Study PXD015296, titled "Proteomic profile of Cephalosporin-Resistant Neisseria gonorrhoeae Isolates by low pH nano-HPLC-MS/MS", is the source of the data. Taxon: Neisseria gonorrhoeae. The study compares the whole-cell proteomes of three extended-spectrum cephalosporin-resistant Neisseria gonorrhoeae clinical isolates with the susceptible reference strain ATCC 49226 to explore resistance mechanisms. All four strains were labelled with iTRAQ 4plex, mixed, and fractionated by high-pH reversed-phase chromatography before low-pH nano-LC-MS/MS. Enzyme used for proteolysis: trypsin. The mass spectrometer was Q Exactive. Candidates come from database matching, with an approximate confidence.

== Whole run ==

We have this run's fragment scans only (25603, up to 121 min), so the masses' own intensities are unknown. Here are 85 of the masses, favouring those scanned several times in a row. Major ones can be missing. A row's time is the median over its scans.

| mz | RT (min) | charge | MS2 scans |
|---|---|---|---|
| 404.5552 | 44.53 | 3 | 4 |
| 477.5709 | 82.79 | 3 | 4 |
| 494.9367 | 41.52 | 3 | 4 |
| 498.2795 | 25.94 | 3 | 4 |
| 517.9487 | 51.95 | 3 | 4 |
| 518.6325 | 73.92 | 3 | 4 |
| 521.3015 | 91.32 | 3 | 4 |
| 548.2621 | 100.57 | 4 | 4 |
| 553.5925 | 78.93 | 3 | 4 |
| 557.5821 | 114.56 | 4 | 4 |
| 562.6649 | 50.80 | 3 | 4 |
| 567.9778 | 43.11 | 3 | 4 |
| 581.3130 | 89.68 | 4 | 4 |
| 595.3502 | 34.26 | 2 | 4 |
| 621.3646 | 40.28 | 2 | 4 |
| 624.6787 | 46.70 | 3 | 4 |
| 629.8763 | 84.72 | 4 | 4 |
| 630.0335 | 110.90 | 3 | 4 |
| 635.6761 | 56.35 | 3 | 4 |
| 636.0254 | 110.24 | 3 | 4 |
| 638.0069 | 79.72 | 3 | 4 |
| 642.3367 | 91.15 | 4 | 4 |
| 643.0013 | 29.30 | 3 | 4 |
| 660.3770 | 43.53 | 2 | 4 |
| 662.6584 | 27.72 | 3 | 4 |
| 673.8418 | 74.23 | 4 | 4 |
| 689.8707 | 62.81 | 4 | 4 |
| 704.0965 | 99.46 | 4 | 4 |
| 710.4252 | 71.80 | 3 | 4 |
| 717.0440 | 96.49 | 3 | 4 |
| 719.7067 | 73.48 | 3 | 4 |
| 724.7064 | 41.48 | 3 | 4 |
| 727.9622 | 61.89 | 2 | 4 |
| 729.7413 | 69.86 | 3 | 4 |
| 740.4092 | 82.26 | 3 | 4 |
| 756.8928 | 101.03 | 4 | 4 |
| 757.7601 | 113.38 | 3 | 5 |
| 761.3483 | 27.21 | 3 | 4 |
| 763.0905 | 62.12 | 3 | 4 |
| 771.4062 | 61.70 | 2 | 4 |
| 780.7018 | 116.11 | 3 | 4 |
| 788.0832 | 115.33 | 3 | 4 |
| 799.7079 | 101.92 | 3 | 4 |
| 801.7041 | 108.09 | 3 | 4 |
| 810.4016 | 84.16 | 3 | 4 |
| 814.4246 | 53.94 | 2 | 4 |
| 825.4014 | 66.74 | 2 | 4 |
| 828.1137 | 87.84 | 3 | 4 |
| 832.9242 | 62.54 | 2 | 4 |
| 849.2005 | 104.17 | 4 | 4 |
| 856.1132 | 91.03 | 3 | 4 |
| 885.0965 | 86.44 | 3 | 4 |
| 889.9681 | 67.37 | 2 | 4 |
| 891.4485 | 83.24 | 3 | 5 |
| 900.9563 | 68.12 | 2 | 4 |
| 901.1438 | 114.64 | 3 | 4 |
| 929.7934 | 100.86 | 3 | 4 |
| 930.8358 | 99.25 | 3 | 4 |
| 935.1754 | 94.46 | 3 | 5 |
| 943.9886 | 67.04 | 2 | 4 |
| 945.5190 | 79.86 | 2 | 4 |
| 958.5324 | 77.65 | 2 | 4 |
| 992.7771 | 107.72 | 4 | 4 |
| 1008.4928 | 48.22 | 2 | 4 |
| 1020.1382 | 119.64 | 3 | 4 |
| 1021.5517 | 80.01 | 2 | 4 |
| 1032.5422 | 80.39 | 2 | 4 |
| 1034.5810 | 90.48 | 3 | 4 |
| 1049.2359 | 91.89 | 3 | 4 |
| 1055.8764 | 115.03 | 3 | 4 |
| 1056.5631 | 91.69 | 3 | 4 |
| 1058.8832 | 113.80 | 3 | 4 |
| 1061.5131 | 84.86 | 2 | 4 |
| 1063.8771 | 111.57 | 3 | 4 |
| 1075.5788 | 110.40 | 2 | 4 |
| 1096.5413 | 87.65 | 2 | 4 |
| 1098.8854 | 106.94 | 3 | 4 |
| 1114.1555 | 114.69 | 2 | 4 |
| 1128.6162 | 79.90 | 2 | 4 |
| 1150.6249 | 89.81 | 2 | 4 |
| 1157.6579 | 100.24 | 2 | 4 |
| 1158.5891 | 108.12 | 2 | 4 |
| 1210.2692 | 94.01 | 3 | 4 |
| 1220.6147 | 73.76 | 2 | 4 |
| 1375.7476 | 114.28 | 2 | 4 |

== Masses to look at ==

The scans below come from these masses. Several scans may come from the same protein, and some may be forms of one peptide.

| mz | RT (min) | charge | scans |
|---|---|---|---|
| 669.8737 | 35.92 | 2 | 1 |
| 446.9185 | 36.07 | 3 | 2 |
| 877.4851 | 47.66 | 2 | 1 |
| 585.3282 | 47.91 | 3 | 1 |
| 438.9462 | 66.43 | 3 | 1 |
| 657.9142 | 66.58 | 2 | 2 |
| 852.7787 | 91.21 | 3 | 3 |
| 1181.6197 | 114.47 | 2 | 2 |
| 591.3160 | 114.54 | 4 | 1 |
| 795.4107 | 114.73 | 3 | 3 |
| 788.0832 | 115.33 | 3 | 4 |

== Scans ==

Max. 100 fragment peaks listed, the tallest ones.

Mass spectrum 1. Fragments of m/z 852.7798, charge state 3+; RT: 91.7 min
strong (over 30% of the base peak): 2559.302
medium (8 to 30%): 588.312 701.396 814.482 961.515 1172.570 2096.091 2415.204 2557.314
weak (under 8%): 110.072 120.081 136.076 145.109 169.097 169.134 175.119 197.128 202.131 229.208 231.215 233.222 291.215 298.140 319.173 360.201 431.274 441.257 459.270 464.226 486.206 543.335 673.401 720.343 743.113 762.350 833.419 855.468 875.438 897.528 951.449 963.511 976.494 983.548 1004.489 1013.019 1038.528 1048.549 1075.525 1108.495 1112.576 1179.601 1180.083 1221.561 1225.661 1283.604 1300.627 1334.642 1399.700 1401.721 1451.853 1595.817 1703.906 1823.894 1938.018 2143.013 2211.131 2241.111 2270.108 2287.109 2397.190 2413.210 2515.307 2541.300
Peaks accounted for:
cleaved tag	145.109
y1	175.119
int(PAE)	298.140
y3	319.173
b3	360.201
a4	431.274
b4-H2O	441.257
b4	459.270
b5	588.312
a6	673.401
b6	701.396
y6	762.350
b7	814.482
y7	875.438
b8	961.515
y17-NH3^2	976.494
y8	1004.489
y9	1075.525
y10	1172.570
y11-NH3	1283.604
y11	1300.627
y12	1399.700
y14	1595.817
Match: (itraq4)-AGSVELLM(ox)PVVQPAELWQESGR (prob. 0.99)
Source protein: Proline--tRNA ligase (proS, Q5F938)

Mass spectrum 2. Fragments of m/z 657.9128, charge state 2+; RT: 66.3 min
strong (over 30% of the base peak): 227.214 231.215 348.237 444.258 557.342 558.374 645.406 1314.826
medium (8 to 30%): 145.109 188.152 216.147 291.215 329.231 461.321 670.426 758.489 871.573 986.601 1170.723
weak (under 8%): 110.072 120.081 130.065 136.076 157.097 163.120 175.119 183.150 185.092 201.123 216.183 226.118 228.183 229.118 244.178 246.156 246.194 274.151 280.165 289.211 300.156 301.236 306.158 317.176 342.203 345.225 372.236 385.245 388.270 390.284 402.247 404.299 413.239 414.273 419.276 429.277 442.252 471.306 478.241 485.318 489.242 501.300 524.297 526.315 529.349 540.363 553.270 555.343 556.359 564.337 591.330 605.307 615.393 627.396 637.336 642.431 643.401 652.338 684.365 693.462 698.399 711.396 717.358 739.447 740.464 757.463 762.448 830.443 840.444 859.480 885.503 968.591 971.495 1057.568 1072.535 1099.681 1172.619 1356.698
Peaks accounted for:
cleaved tag	145.109
int(SP-CO)	157.097
int(SP)	185.092
a1	188.152
int(IS)	201.123
b1	216.147
int(ID)	229.118
y1	291.215
a2	301.236
b2	329.231
int(IDL)	342.203
y2	348.237
b3	444.258
y3	461.321
a4	529.349
y4-H2O	540.363
b4	557.342
y4	558.374
y5-H2O	627.396
a5	642.431
y5	645.406
b5	670.426
b6-H2O	739.447
b6	757.463
y6	758.489
y7	871.573
y8-H2O	968.591
y8	986.601
y9	1099.681
precursor	1314.826
Match: (itraq4)-AIDLISPIGK(itraq4) (prob. 0.99)
Source protein: Transcription termination factor Rho (rho, Q06447)

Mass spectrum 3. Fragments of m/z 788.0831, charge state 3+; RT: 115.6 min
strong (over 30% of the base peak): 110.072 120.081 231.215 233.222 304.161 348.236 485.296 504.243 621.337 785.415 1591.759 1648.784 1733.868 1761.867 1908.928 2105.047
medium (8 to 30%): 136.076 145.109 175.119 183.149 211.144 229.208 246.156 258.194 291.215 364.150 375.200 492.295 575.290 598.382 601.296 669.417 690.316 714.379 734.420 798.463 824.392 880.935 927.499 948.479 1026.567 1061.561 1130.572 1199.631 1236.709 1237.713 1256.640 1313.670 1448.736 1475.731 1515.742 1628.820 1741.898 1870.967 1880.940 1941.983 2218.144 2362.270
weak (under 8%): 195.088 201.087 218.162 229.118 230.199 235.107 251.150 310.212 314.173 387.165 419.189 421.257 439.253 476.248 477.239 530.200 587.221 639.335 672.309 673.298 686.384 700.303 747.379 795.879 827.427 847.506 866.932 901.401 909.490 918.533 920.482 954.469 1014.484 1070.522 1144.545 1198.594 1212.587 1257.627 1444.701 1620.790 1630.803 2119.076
Peaks accounted for:
imm(Y)	136.076
cleaved tag	145.109
y1	175.119
a1	230.199
b1	258.194
y2	304.161
int(AEL)	314.173
int(YAE)	364.150
int(DDR)	387.165
y3	419.189
b2	421.257
b3	492.295
y4	575.290
b4	621.337
y5-H2O	672.309
y5	690.316
b5	734.420
b6	847.506
y7-NH3	901.401
b7	918.533
y8-NH3	1014.484
y9	1130.572
y13	1444.701
y14	1515.742
y15	1628.820
y16	1741.898
y17	1870.967
y18	1941.983
y19	2105.047
Match: (itraq4)-IYAELLAAGADVLLDDRDER (prob. 0.99)
Source protein: Proline--tRNA ligase (proS, Q5F938)
Likely also present: (itraq4)-TEEPIAYLHGGYDGIFPLVEEALHGK(itraq4) (4+), giving y1 291.215, y2 348.236, b2 375.200, y3 485.296, b3 504.243, y4 598.382, b4 601.296, y5 669.417, b5 714.379, b6 785.415, y6 798.463, y7 927.499, b7 948.479, y8 1026.567, b8 1061.561, y10 1236.709, b12 1475.731

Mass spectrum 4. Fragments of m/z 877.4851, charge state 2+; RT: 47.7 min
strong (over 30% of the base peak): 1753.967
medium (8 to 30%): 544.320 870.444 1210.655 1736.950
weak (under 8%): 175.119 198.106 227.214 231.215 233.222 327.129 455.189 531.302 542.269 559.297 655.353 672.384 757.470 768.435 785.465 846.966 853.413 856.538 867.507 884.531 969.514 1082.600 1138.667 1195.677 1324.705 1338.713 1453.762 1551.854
Peaks accounted for:
y1	175.119
int(PND)	327.129
int(PNDQ)	455.189
a3	531.302
b3-NH3	542.269
y4	544.320
b3	559.297
b4-NH3	655.353
b4	672.384
a5	757.470
b5-NH3	768.435
b5	785.465
y7-NH3	853.413
a6	856.538
b6-NH3	867.507
y7	870.444
b6	884.531
y8	969.514
y9	1082.600
y10	1195.677
b9	1210.655
b10	1338.713
y12	1453.762
precursor	1753.967
Match: (itraq4)-REELLVPNDQLQR (prob. 0.99)
Source protein: Transcription termination factor Rho (rho, Q06447)

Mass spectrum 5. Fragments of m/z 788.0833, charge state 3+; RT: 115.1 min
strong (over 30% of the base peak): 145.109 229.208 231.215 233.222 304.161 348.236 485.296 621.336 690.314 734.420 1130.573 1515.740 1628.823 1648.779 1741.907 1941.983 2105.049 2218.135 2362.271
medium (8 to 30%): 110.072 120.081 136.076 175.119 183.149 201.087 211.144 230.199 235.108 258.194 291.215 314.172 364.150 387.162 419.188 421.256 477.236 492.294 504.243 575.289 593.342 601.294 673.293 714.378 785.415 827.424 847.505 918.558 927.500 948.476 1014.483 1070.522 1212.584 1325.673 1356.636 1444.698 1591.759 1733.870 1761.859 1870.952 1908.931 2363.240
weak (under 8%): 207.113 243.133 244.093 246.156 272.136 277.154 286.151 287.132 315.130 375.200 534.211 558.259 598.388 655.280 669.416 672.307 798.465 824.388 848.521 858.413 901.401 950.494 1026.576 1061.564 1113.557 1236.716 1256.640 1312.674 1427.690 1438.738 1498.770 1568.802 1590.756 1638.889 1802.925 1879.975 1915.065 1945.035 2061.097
Same precursor as scan 3. The peaks in common include that scan's y9, y13, y14, y15, y16, y17, y18 and y19.
Peaks accounted for:
imm(Y)	136.076
cleaved tag	145.109
y1	175.119
int(AE)	201.087
int(YA-CO)	207.113
a1	230.199
int(YA)	235.108
int(EL)	243.133
int(GAD)	244.093
b1	258.194
int(DR)	272.136
y2-H2O	286.151
y2-NH3	287.132
y2	304.161
int(AEL)	314.172
int(AGAD)	315.130
int(YAE)	364.150
int(DDR)	387.162
y3	419.188
b2	421.256
int(YAEL)	477.236
b3	492.294
y4-NH3	558.259
y4	575.289
a4	593.342
b4	621.336
y5-H2O	672.307
y5-NH3	673.293
y5	690.314
b5	734.420
b6	847.505
y7-NH3	901.401
y8-NH3	1014.483
y9-NH3	1113.557
y9	1130.573
y12-NH3	1356.636
y13	1444.698
y14	1515.740
y15	1628.823
y16	1741.907
y17	1870.952
y18	1941.983
y19	2105.049
Match: (itraq4)-IYAELLAAGADVLLDDRDER (prob. 0.99)
Source protein: Proline--tRNA ligase (proS, Q5F938)
Likely also present: (itraq4)-TEEPIAYLHGGYDGIFPLVEEALHGK(itraq4) (4+), giving y1 291.215, y2 348.236, b2 375.200, y3 485.296, b3 504.243, b4 601.294, y5 669.416, b5 714.378, b6 785.415, y7 927.500, b7 948.476, y8 1026.576, b8 1061.564, b13 1590.756

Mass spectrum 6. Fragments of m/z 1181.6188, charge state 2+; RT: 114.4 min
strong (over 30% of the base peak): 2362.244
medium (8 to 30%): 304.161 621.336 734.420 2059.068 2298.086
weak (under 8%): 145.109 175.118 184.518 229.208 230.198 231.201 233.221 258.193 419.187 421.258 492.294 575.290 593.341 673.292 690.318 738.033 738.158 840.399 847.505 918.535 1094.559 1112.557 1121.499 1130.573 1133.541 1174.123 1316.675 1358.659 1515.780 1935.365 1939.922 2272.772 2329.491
The same neutral mass as scan 3, at another charge. The peaks in common include that scan's b6, b7, y1, y2, y3, y4, y5 and y9.
Peaks accounted for:
cleaved tag	145.109
y1	175.118
a1	230.198
b1	258.193
y2	304.161
y3	419.187
b2	421.258
b3	492.294
y4	575.290
a4	593.341
b4	621.336
y5-NH3	673.292
y5	690.318
b5	734.420
b6	847.505
b7	918.535
b19^2	1094.559
y9-H2O	1112.557
y9	1130.573
b18	2059.068
precursor	2362.244
Match: (itraq4)-IYAELLAAGADVLLDDRDER (prob. 0.99)
Source protein: Proline--tRNA ligase (proS, Q5F938)

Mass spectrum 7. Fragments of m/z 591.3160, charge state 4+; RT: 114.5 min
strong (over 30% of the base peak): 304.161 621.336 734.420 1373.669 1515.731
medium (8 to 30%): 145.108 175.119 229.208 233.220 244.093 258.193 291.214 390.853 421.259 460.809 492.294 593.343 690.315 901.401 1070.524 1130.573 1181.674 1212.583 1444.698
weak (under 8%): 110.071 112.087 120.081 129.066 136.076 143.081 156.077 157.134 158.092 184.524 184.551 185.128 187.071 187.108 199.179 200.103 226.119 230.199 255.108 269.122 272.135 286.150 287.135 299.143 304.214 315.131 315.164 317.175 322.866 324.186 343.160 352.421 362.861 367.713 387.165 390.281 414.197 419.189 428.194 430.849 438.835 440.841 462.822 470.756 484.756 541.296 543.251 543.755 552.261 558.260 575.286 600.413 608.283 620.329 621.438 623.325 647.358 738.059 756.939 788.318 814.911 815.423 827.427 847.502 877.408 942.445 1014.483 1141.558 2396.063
The same neutral mass as scan 5, at another charge. Recurring here: that scan's y1, y2, y3, y4, y5, y9, y13 and y14.
Peaks accounted for:
imm(R-NH3)	112.087
int(AG)	129.066
imm(Y)	136.076
int(AA)	143.081
cleaved tag	145.108
int(LA-CO)	157.134
y1-NH3	158.092
y1	175.119
int(LA)	185.128
int(AD)	187.071
int(AAG)	200.103
a1	230.199
int(GAD)	244.093
b1	258.193
y6^3	269.122
int(DR)	272.135
y2-H2O	286.150
y2-NH3	287.135
y2	304.161
int(AGAD)	315.131
int(GADV)	343.160
int(DDR)	387.165
y3	419.189
b2	421.259
b3	492.294
y4-NH3	558.260
y4	575.286
a4	593.343
b4	621.336
y5	690.315
b5	734.420
y6-NH3	788.318
y15^2	814.911
b6	847.502
y7-NH3	901.401
y8-NH3	1014.483
y9	1130.573
y12	1373.669
y13	1444.698
y14	1515.731
Match: (itraq4)-IYAELLAAGADVLLDDRDER (prob. 0.99)
Source protein: Proline--tRNA ligase (proS, Q5F938)

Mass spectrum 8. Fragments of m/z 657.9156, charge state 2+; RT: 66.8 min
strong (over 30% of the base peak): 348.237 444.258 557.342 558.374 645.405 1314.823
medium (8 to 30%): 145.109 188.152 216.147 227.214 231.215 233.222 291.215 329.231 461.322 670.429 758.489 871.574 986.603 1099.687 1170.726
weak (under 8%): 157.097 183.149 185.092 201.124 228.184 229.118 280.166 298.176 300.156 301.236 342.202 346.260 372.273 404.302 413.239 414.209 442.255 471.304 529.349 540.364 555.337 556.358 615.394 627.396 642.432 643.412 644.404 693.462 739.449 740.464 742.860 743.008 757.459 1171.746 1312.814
The same precursor as scan 2. Shared peaks include that scan's y2, y3, y4, y5, y6, y7, y8 and y9.
Peaks accounted for:
cleaved tag	145.109
int(SP-CO)	157.097
int(SP)	185.092
a1	188.152
int(IS)	201.124
b1	216.147
int(ID)	229.118
int(ISP-H2O)	280.166
y1	291.215
int(ISP)	298.176
a2	301.236
b2	329.231
int(IDL)	342.202
y2	348.237
b3	444.258
y3	461.322
a4	529.349
y4-H2O	540.364
b4	557.342
y4	558.374
y5-H2O	627.396
a5	642.432
y5	645.405
b5	670.429
b6-H2O	739.449
b6	757.459
y6	758.489
y7	871.574
y8	986.603
y9	1099.687
precursor	1314.823
Match: (itraq4)-AIDLISPIGK(itraq4) (prob. 0.99)
Source protein: Transcription termination factor Rho (rho, Q06447)

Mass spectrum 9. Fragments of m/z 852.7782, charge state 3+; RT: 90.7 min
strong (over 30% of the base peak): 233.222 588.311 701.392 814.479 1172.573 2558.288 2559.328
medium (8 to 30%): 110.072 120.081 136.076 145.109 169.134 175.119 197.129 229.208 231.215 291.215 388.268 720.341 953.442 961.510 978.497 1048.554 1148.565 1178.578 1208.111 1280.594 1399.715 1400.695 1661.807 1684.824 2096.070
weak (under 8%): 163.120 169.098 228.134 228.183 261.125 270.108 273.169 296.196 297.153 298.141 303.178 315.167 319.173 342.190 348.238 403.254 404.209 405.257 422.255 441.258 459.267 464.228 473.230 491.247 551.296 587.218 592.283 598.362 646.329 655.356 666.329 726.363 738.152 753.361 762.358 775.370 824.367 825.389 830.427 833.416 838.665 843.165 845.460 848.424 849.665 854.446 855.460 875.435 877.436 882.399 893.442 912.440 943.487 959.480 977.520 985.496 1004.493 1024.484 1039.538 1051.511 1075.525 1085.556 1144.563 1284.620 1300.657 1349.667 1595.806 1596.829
Same precursor as scan 1. The peaks in common include that scan's y3, y6, y7, y8, y9, y10, y12 and y14.
Peaks accounted for:
cleaved tag	145.109
y1	175.119
b2	273.169
int(PVV)	296.196
int(QPA)	297.153
int(PAE)	298.141
y3	319.173
b3-H2O	342.190
b4-H2O	441.258
b4	459.267
b5	588.311
b6	701.392
y6	762.358
b7	814.479
y7	875.435
b8-H2O	943.487
b8	961.510
y8	1004.493
y9	1075.525
y10	1172.573
y12	1399.715
y14	1595.806
Match: (itraq4)-AGSVELLM(ox)PVVQPAELWQESGR (prob. 0.99)
Source protein: Proline--tRNA ligase (proS, Q5F938)

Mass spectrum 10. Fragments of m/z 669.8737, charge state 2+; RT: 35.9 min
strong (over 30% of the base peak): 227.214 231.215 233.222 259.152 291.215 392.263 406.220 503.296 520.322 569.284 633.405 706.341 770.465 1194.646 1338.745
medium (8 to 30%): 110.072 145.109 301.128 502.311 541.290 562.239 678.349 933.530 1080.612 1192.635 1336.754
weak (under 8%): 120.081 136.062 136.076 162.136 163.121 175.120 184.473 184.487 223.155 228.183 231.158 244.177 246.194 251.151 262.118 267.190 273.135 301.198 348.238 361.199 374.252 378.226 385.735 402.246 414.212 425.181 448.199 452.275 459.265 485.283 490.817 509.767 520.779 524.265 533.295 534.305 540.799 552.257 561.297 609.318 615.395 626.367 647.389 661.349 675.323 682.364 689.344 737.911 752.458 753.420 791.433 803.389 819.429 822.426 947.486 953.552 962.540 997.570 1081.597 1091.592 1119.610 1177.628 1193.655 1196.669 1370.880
Peaks accounted for:
imm(H)	110.072
imm(F)	120.081
imm(Y)	136.076
cleaved tag	145.109
int(HI-CO)	223.155
a1	231.158
int(HI)	251.151
b1	259.152
int(YH-CO)	273.135
y1	291.215
int(YH)	301.128
y2-H2O	374.252
a2	378.226
y5^2	385.735
y2	392.263
b2	406.220
int(YHI)	414.212
int(FYH)	448.199
y3-H2O	502.311
y3-NH3	503.296
y3	520.322
y7^2	540.799
a3	541.290
b3-NH3	552.257
b3	569.284
y4-H2O	615.395
y4	633.405
a4	678.349
b4	706.341
y5-H2O	752.458
y5	770.465
a5	791.433
b5	819.429
y6	933.530
b6	947.486
precursor	1338.745
Match: (itraq4)-NFYHIQTK(itraq4) (prob. 0.99)
Source protein: Proline--tRNA ligase (proS, Q5F938)

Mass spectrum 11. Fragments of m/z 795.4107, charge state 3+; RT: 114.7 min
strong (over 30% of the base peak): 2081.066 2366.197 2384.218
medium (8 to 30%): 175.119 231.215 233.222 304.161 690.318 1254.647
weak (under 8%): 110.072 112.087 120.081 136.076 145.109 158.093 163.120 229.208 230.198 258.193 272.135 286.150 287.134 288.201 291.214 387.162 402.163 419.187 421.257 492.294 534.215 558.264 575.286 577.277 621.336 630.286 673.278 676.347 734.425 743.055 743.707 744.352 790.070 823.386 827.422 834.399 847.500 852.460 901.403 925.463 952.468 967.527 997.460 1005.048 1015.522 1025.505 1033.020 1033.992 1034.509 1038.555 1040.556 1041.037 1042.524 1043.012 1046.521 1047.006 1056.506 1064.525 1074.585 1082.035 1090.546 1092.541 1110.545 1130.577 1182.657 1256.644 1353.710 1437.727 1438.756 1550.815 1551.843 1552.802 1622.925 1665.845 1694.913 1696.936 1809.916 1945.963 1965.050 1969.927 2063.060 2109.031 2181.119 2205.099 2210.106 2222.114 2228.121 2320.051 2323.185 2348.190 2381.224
Compared with scan 7, the neutral mass is about 21.98 Da heavier. Recurring here: scan 7's b5, b6, y1, y2, y3, y4, y5 and y9.
Peaks accounted for:
imm(R-NH3)	112.087
imm(Y)	136.076
cleaved tag	145.109
y1-NH3	158.093
y1	175.119
a1	230.198
b1	258.193
y2-H2O	286.150
y2-NH3	287.134
y2	304.161
int(DDR)	387.162
y3-NH3	402.163
y3	419.187
b2	421.257
b3	492.294
y4-NH3	558.264
y4	575.286
b4	621.336
y5	690.318
b5	734.425
b6	847.500
y7-NH3	901.403
b18^2	1041.037
y9	1130.577
b11	1254.647
b12	1353.710
b15	1694.913
b16	1809.916
y18-H2O	1945.963
b18-H2O	2063.060
b18	2081.066
y19-H2O	2109.031
b19	2210.106
precursor	2384.218
Match: (itraq4)-IYAELLAAGADVLLDDRDER with a sodium ion in place of a proton (+21.982 Da); the site is not settled (prob. 0.90)
Source protein: Proline--tRNA ligase (proS, Q5F938)

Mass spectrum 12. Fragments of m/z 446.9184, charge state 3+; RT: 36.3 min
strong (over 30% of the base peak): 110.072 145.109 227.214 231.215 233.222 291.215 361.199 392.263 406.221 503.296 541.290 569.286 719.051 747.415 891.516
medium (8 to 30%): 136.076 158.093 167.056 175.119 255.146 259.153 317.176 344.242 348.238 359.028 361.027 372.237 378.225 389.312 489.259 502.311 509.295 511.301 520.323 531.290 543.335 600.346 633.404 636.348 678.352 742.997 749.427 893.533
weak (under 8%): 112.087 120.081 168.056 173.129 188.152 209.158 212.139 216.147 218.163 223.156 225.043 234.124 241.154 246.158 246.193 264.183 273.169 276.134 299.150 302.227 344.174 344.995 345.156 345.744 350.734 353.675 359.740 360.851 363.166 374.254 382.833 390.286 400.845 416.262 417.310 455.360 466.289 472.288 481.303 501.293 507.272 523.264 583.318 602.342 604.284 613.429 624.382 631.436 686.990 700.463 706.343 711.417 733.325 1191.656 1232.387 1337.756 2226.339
The same neutral mass as scan 10, in a different charge state and at about the same time. Shared peaks include scan 10's b1, b2, b3, b4, y1, y2, y3 and y4.
Peaks accounted for:
imm(H)	110.072
imm(F)	120.081
imm(Y)	136.076
cleaved tag	145.109
b1	259.153
y1	291.215
b4^2	353.675
y2-H2O	374.254
a2	378.225
y2	392.263
b2	406.221
y3-H2O	502.311
y3-NH3	503.296
y3	520.323
a3	541.290
b3	569.286
y4	633.404
a4	678.352
b4	706.343
Match: (itraq4)-NFYHIQTK(itraq4) (prob. 0.99)
Source protein: Proline--tRNA ligase (proS, Q5F938)

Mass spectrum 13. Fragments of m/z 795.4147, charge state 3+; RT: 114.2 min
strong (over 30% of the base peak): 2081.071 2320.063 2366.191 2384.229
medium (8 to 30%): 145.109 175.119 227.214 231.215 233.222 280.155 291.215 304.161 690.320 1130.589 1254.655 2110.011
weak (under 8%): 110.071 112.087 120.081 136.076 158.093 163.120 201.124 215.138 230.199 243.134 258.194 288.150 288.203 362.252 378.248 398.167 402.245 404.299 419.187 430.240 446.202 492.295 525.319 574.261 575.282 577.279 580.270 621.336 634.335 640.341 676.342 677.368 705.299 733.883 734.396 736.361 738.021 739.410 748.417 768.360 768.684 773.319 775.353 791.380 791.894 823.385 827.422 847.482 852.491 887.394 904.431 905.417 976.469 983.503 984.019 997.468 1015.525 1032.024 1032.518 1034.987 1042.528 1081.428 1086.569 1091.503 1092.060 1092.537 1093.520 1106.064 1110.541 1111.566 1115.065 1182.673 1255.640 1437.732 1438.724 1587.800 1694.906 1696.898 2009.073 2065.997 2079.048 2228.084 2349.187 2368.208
Peaks accounted for:
imm(R-NH3)	112.087
imm(Y)	136.076
cleaved tag	145.109
y1-NH3	158.093
y1	175.119
a1	230.199
b1	258.194
y4^2	288.150
y2	304.161
y3	419.187
b3	492.295
y4	575.282
b4	621.336
y5	690.320
b17^2	983.503
b18-H2O^2	1032.024
b18-NH3^2	1032.518
y9	1130.589
b11	1254.655
b15	1694.906
b18	2081.071
y19-NH3	2110.011
precursor	2384.229
Match: (itraq4)-IYAELLAAGADVLLDDRDER + a sodium ion in place of a proton (+21.982 Da) (site open) (prob. 0.40) or something unlisted (prob. 0.60)
Source protein: Proline--tRNA ligase (proS, Q5F938), if the peptide is right

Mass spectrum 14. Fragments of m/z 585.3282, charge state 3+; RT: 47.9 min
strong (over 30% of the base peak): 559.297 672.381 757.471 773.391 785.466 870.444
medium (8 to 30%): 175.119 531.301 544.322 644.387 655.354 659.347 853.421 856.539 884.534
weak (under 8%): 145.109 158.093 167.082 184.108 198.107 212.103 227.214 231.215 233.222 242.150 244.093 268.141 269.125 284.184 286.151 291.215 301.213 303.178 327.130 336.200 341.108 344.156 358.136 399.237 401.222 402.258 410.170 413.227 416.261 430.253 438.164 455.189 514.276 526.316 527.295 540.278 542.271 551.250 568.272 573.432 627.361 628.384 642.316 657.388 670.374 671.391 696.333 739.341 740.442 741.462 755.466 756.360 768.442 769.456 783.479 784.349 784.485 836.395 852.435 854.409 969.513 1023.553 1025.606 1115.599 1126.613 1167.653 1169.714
Same neutral mass as scan 4, at another charge and at about the same time. The peaks in common include scan 4's b3, b4, b5, b6, y1, y4, y7 and y8.
Peaks accounted for:
cleaved tag	145.109
y1-NH3	158.093
y1	175.119
int(PN-CO)	184.108
int(PN)	212.103
int(QL)	242.150
int(DQ)	244.093
y2-NH3	286.151
b1	301.213
y2	303.178
int(PND)	327.130
int(NDQ)	358.136
y3-NH3	399.237
a2	402.258
b2-NH3	413.227
y3	416.261
b2	430.253
int(PNDQ)	455.189
y4-NH3	527.295
a3	531.301
b3-NH3	542.271
y4	544.322
b3	559.297
int(PNDQL)	568.272
y5-NH3	642.316
a4	644.387
b4-NH3	655.354
y5	659.347
b4	672.381
int(PNDQLQ)	696.333
y6-NH3	756.360
a5	757.471
b5-NH3	768.442
y6	773.391
b5	785.466
y7-H2O	852.435
y7-NH3	853.421
a6	856.539
y7	870.444
b6	884.534
y8	969.513
Match: (itraq4)-REELLVPNDQLQR (prob. 0.99)
Source protein: Transcription termination factor Rho (rho, Q06447)

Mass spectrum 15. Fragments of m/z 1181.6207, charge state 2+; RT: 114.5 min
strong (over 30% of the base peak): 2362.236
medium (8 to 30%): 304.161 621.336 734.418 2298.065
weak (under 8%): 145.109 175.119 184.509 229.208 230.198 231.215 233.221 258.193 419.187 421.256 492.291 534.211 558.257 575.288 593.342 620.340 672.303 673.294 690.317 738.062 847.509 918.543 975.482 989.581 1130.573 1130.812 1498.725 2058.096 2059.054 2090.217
The same neutral mass as scan 3, at another charge. Recurring here: that scan's b6, b7, y1, y2, y3, y4, y5 and y9.
Peaks accounted for:
cleaved tag	145.109
y1	175.119
a1	230.198
b1	258.193
y2	304.161
y3	419.187
b2	421.256
b3	492.291
y4-NH3	558.257
y4	575.288
a4	593.342
b4	621.336
y5-H2O	672.303
y5-NH3	673.294
y5	690.317
b5	734.418
b6	847.509
b7	918.543
b8	989.581
y9	1130.573
y14-NH3	1498.725
precursor	2362.236
Match: (itraq4)-IYAELLAAGADVLLDDRDER (prob. 0.99)
Source protein: Proline--tRNA ligase (proS, Q5F938)

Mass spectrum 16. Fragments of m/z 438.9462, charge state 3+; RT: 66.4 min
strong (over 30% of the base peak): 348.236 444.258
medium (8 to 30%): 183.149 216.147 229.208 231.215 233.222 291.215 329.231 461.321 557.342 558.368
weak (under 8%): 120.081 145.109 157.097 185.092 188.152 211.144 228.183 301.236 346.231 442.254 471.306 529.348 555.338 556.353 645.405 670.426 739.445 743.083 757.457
The same neutral mass as scan 8, in a different charge state and at about the same time. Recurring here: scan 8's b4, b5, b6, y1, y2, y3, y4 and y5.
Peaks accounted for:
cleaved tag	145.109
int(SP-CO)	157.097
int(PI-CO)	183.149
int(SP)	185.092
a1	188.152
int(PI)	211.144
b1	216.147
y1	291.215
a2	301.236
b2	329.231
y2	348.236
b3	444.258
y3	461.321
a4	529.348
b4	557.342
y4	558.368
y5	645.405
b5	670.426
b6-H2O	739.445
b6	757.457
Match: (itraq4)-AIDLISPIGK(itraq4) (prob. 0.99)
Source protein: Transcription termination factor Rho (rho, Q06447)

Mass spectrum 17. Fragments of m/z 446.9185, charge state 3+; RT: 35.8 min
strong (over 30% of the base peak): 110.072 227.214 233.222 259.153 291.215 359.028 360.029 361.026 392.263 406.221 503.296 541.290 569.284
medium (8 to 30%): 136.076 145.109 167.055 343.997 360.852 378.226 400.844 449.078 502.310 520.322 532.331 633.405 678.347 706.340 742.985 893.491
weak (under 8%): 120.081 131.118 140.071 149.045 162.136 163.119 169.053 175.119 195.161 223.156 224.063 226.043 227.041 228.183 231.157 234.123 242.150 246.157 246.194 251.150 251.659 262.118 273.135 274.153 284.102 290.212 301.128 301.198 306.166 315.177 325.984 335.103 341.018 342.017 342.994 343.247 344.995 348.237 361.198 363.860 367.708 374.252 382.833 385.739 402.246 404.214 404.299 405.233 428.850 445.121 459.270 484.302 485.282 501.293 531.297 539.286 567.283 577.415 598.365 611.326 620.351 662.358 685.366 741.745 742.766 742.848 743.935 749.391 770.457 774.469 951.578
The same precursor as scan 12. Shared peaks include that scan's b1, b2, b3, b4, y1, y2, y3 and y4.
Peaks accounted for:
imm(H)	110.072
imm(F)	120.081
imm(Y)	136.076
cleaved tag	145.109
int(HI-CO)	223.156
a1	231.157
int(IQ)	242.150
int(HI)	251.150
y3-H2O^2	251.659
b1	259.153
int(YH-CO)	273.135
y1	291.215
int(YH)	301.128
y2-H2O	374.252
a2	378.226
y5^2	385.739
y2	392.263
b2	406.221
y3-H2O	502.310
y3-NH3	503.296
y3	520.322
a3	541.290
b3	569.284
y4	633.405
a4	678.347
b4	706.340
y5	770.457
Match: (itraq4)-NFYHIQTK(itraq4) (prob. 0.99)
Source protein: Proline--tRNA ligase (proS, Q5F938)

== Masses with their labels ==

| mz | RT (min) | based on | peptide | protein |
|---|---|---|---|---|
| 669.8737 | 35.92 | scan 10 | (itraq4)-NFYHIQTK(itraq4) | proS |
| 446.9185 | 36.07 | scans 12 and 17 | (itraq4)-NFYHIQTK(itraq4) | proS |
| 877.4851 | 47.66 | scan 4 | (itraq4)-REELLVPNDQLQR | rho |
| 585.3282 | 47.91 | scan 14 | (itraq4)-REELLVPNDQLQR | rho |
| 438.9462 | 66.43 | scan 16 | (itraq4)-AIDLISPIGK(itraq4) | rho |
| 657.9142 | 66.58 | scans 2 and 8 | (itraq4)-AIDLISPIGK(itraq4) | rho |
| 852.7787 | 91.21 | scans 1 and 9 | (itraq4)-AGSVELLM(ox)PVVQPAELWQESGR | proS |
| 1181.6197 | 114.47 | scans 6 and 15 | (itraq4)-IYAELLAAGADVLLDDRDER | proS |
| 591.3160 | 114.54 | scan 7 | (itraq4)-IYAELLAAGADVLLDDRDER | proS |
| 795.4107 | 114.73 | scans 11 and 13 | (itraq4)-IYAELLAAGADVLLDDRDER + a sodium ion in place of a proton (+21.982 Da) (site open) | proS |
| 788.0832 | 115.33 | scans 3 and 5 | (itraq4)-IYAELLAAGADVLLDDRDER | proS |

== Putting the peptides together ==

- Scans 1, 3, 5, 6, 7, 9, 10, 11, 12, 15 and 17: 3 peptides of Proline--tRNA ligase (proS, Q5F938). These scans cover residues 64-85, 131-138 and 494-513 of its 570 residues. Scan 13 may belong here too.
- Scans 2, 4, 8, 14 and 16: 2 peptides of Transcription termination factor Rho (rho, Q06447). These scans cover residues 161-170 and 367-379 of its 419 residues.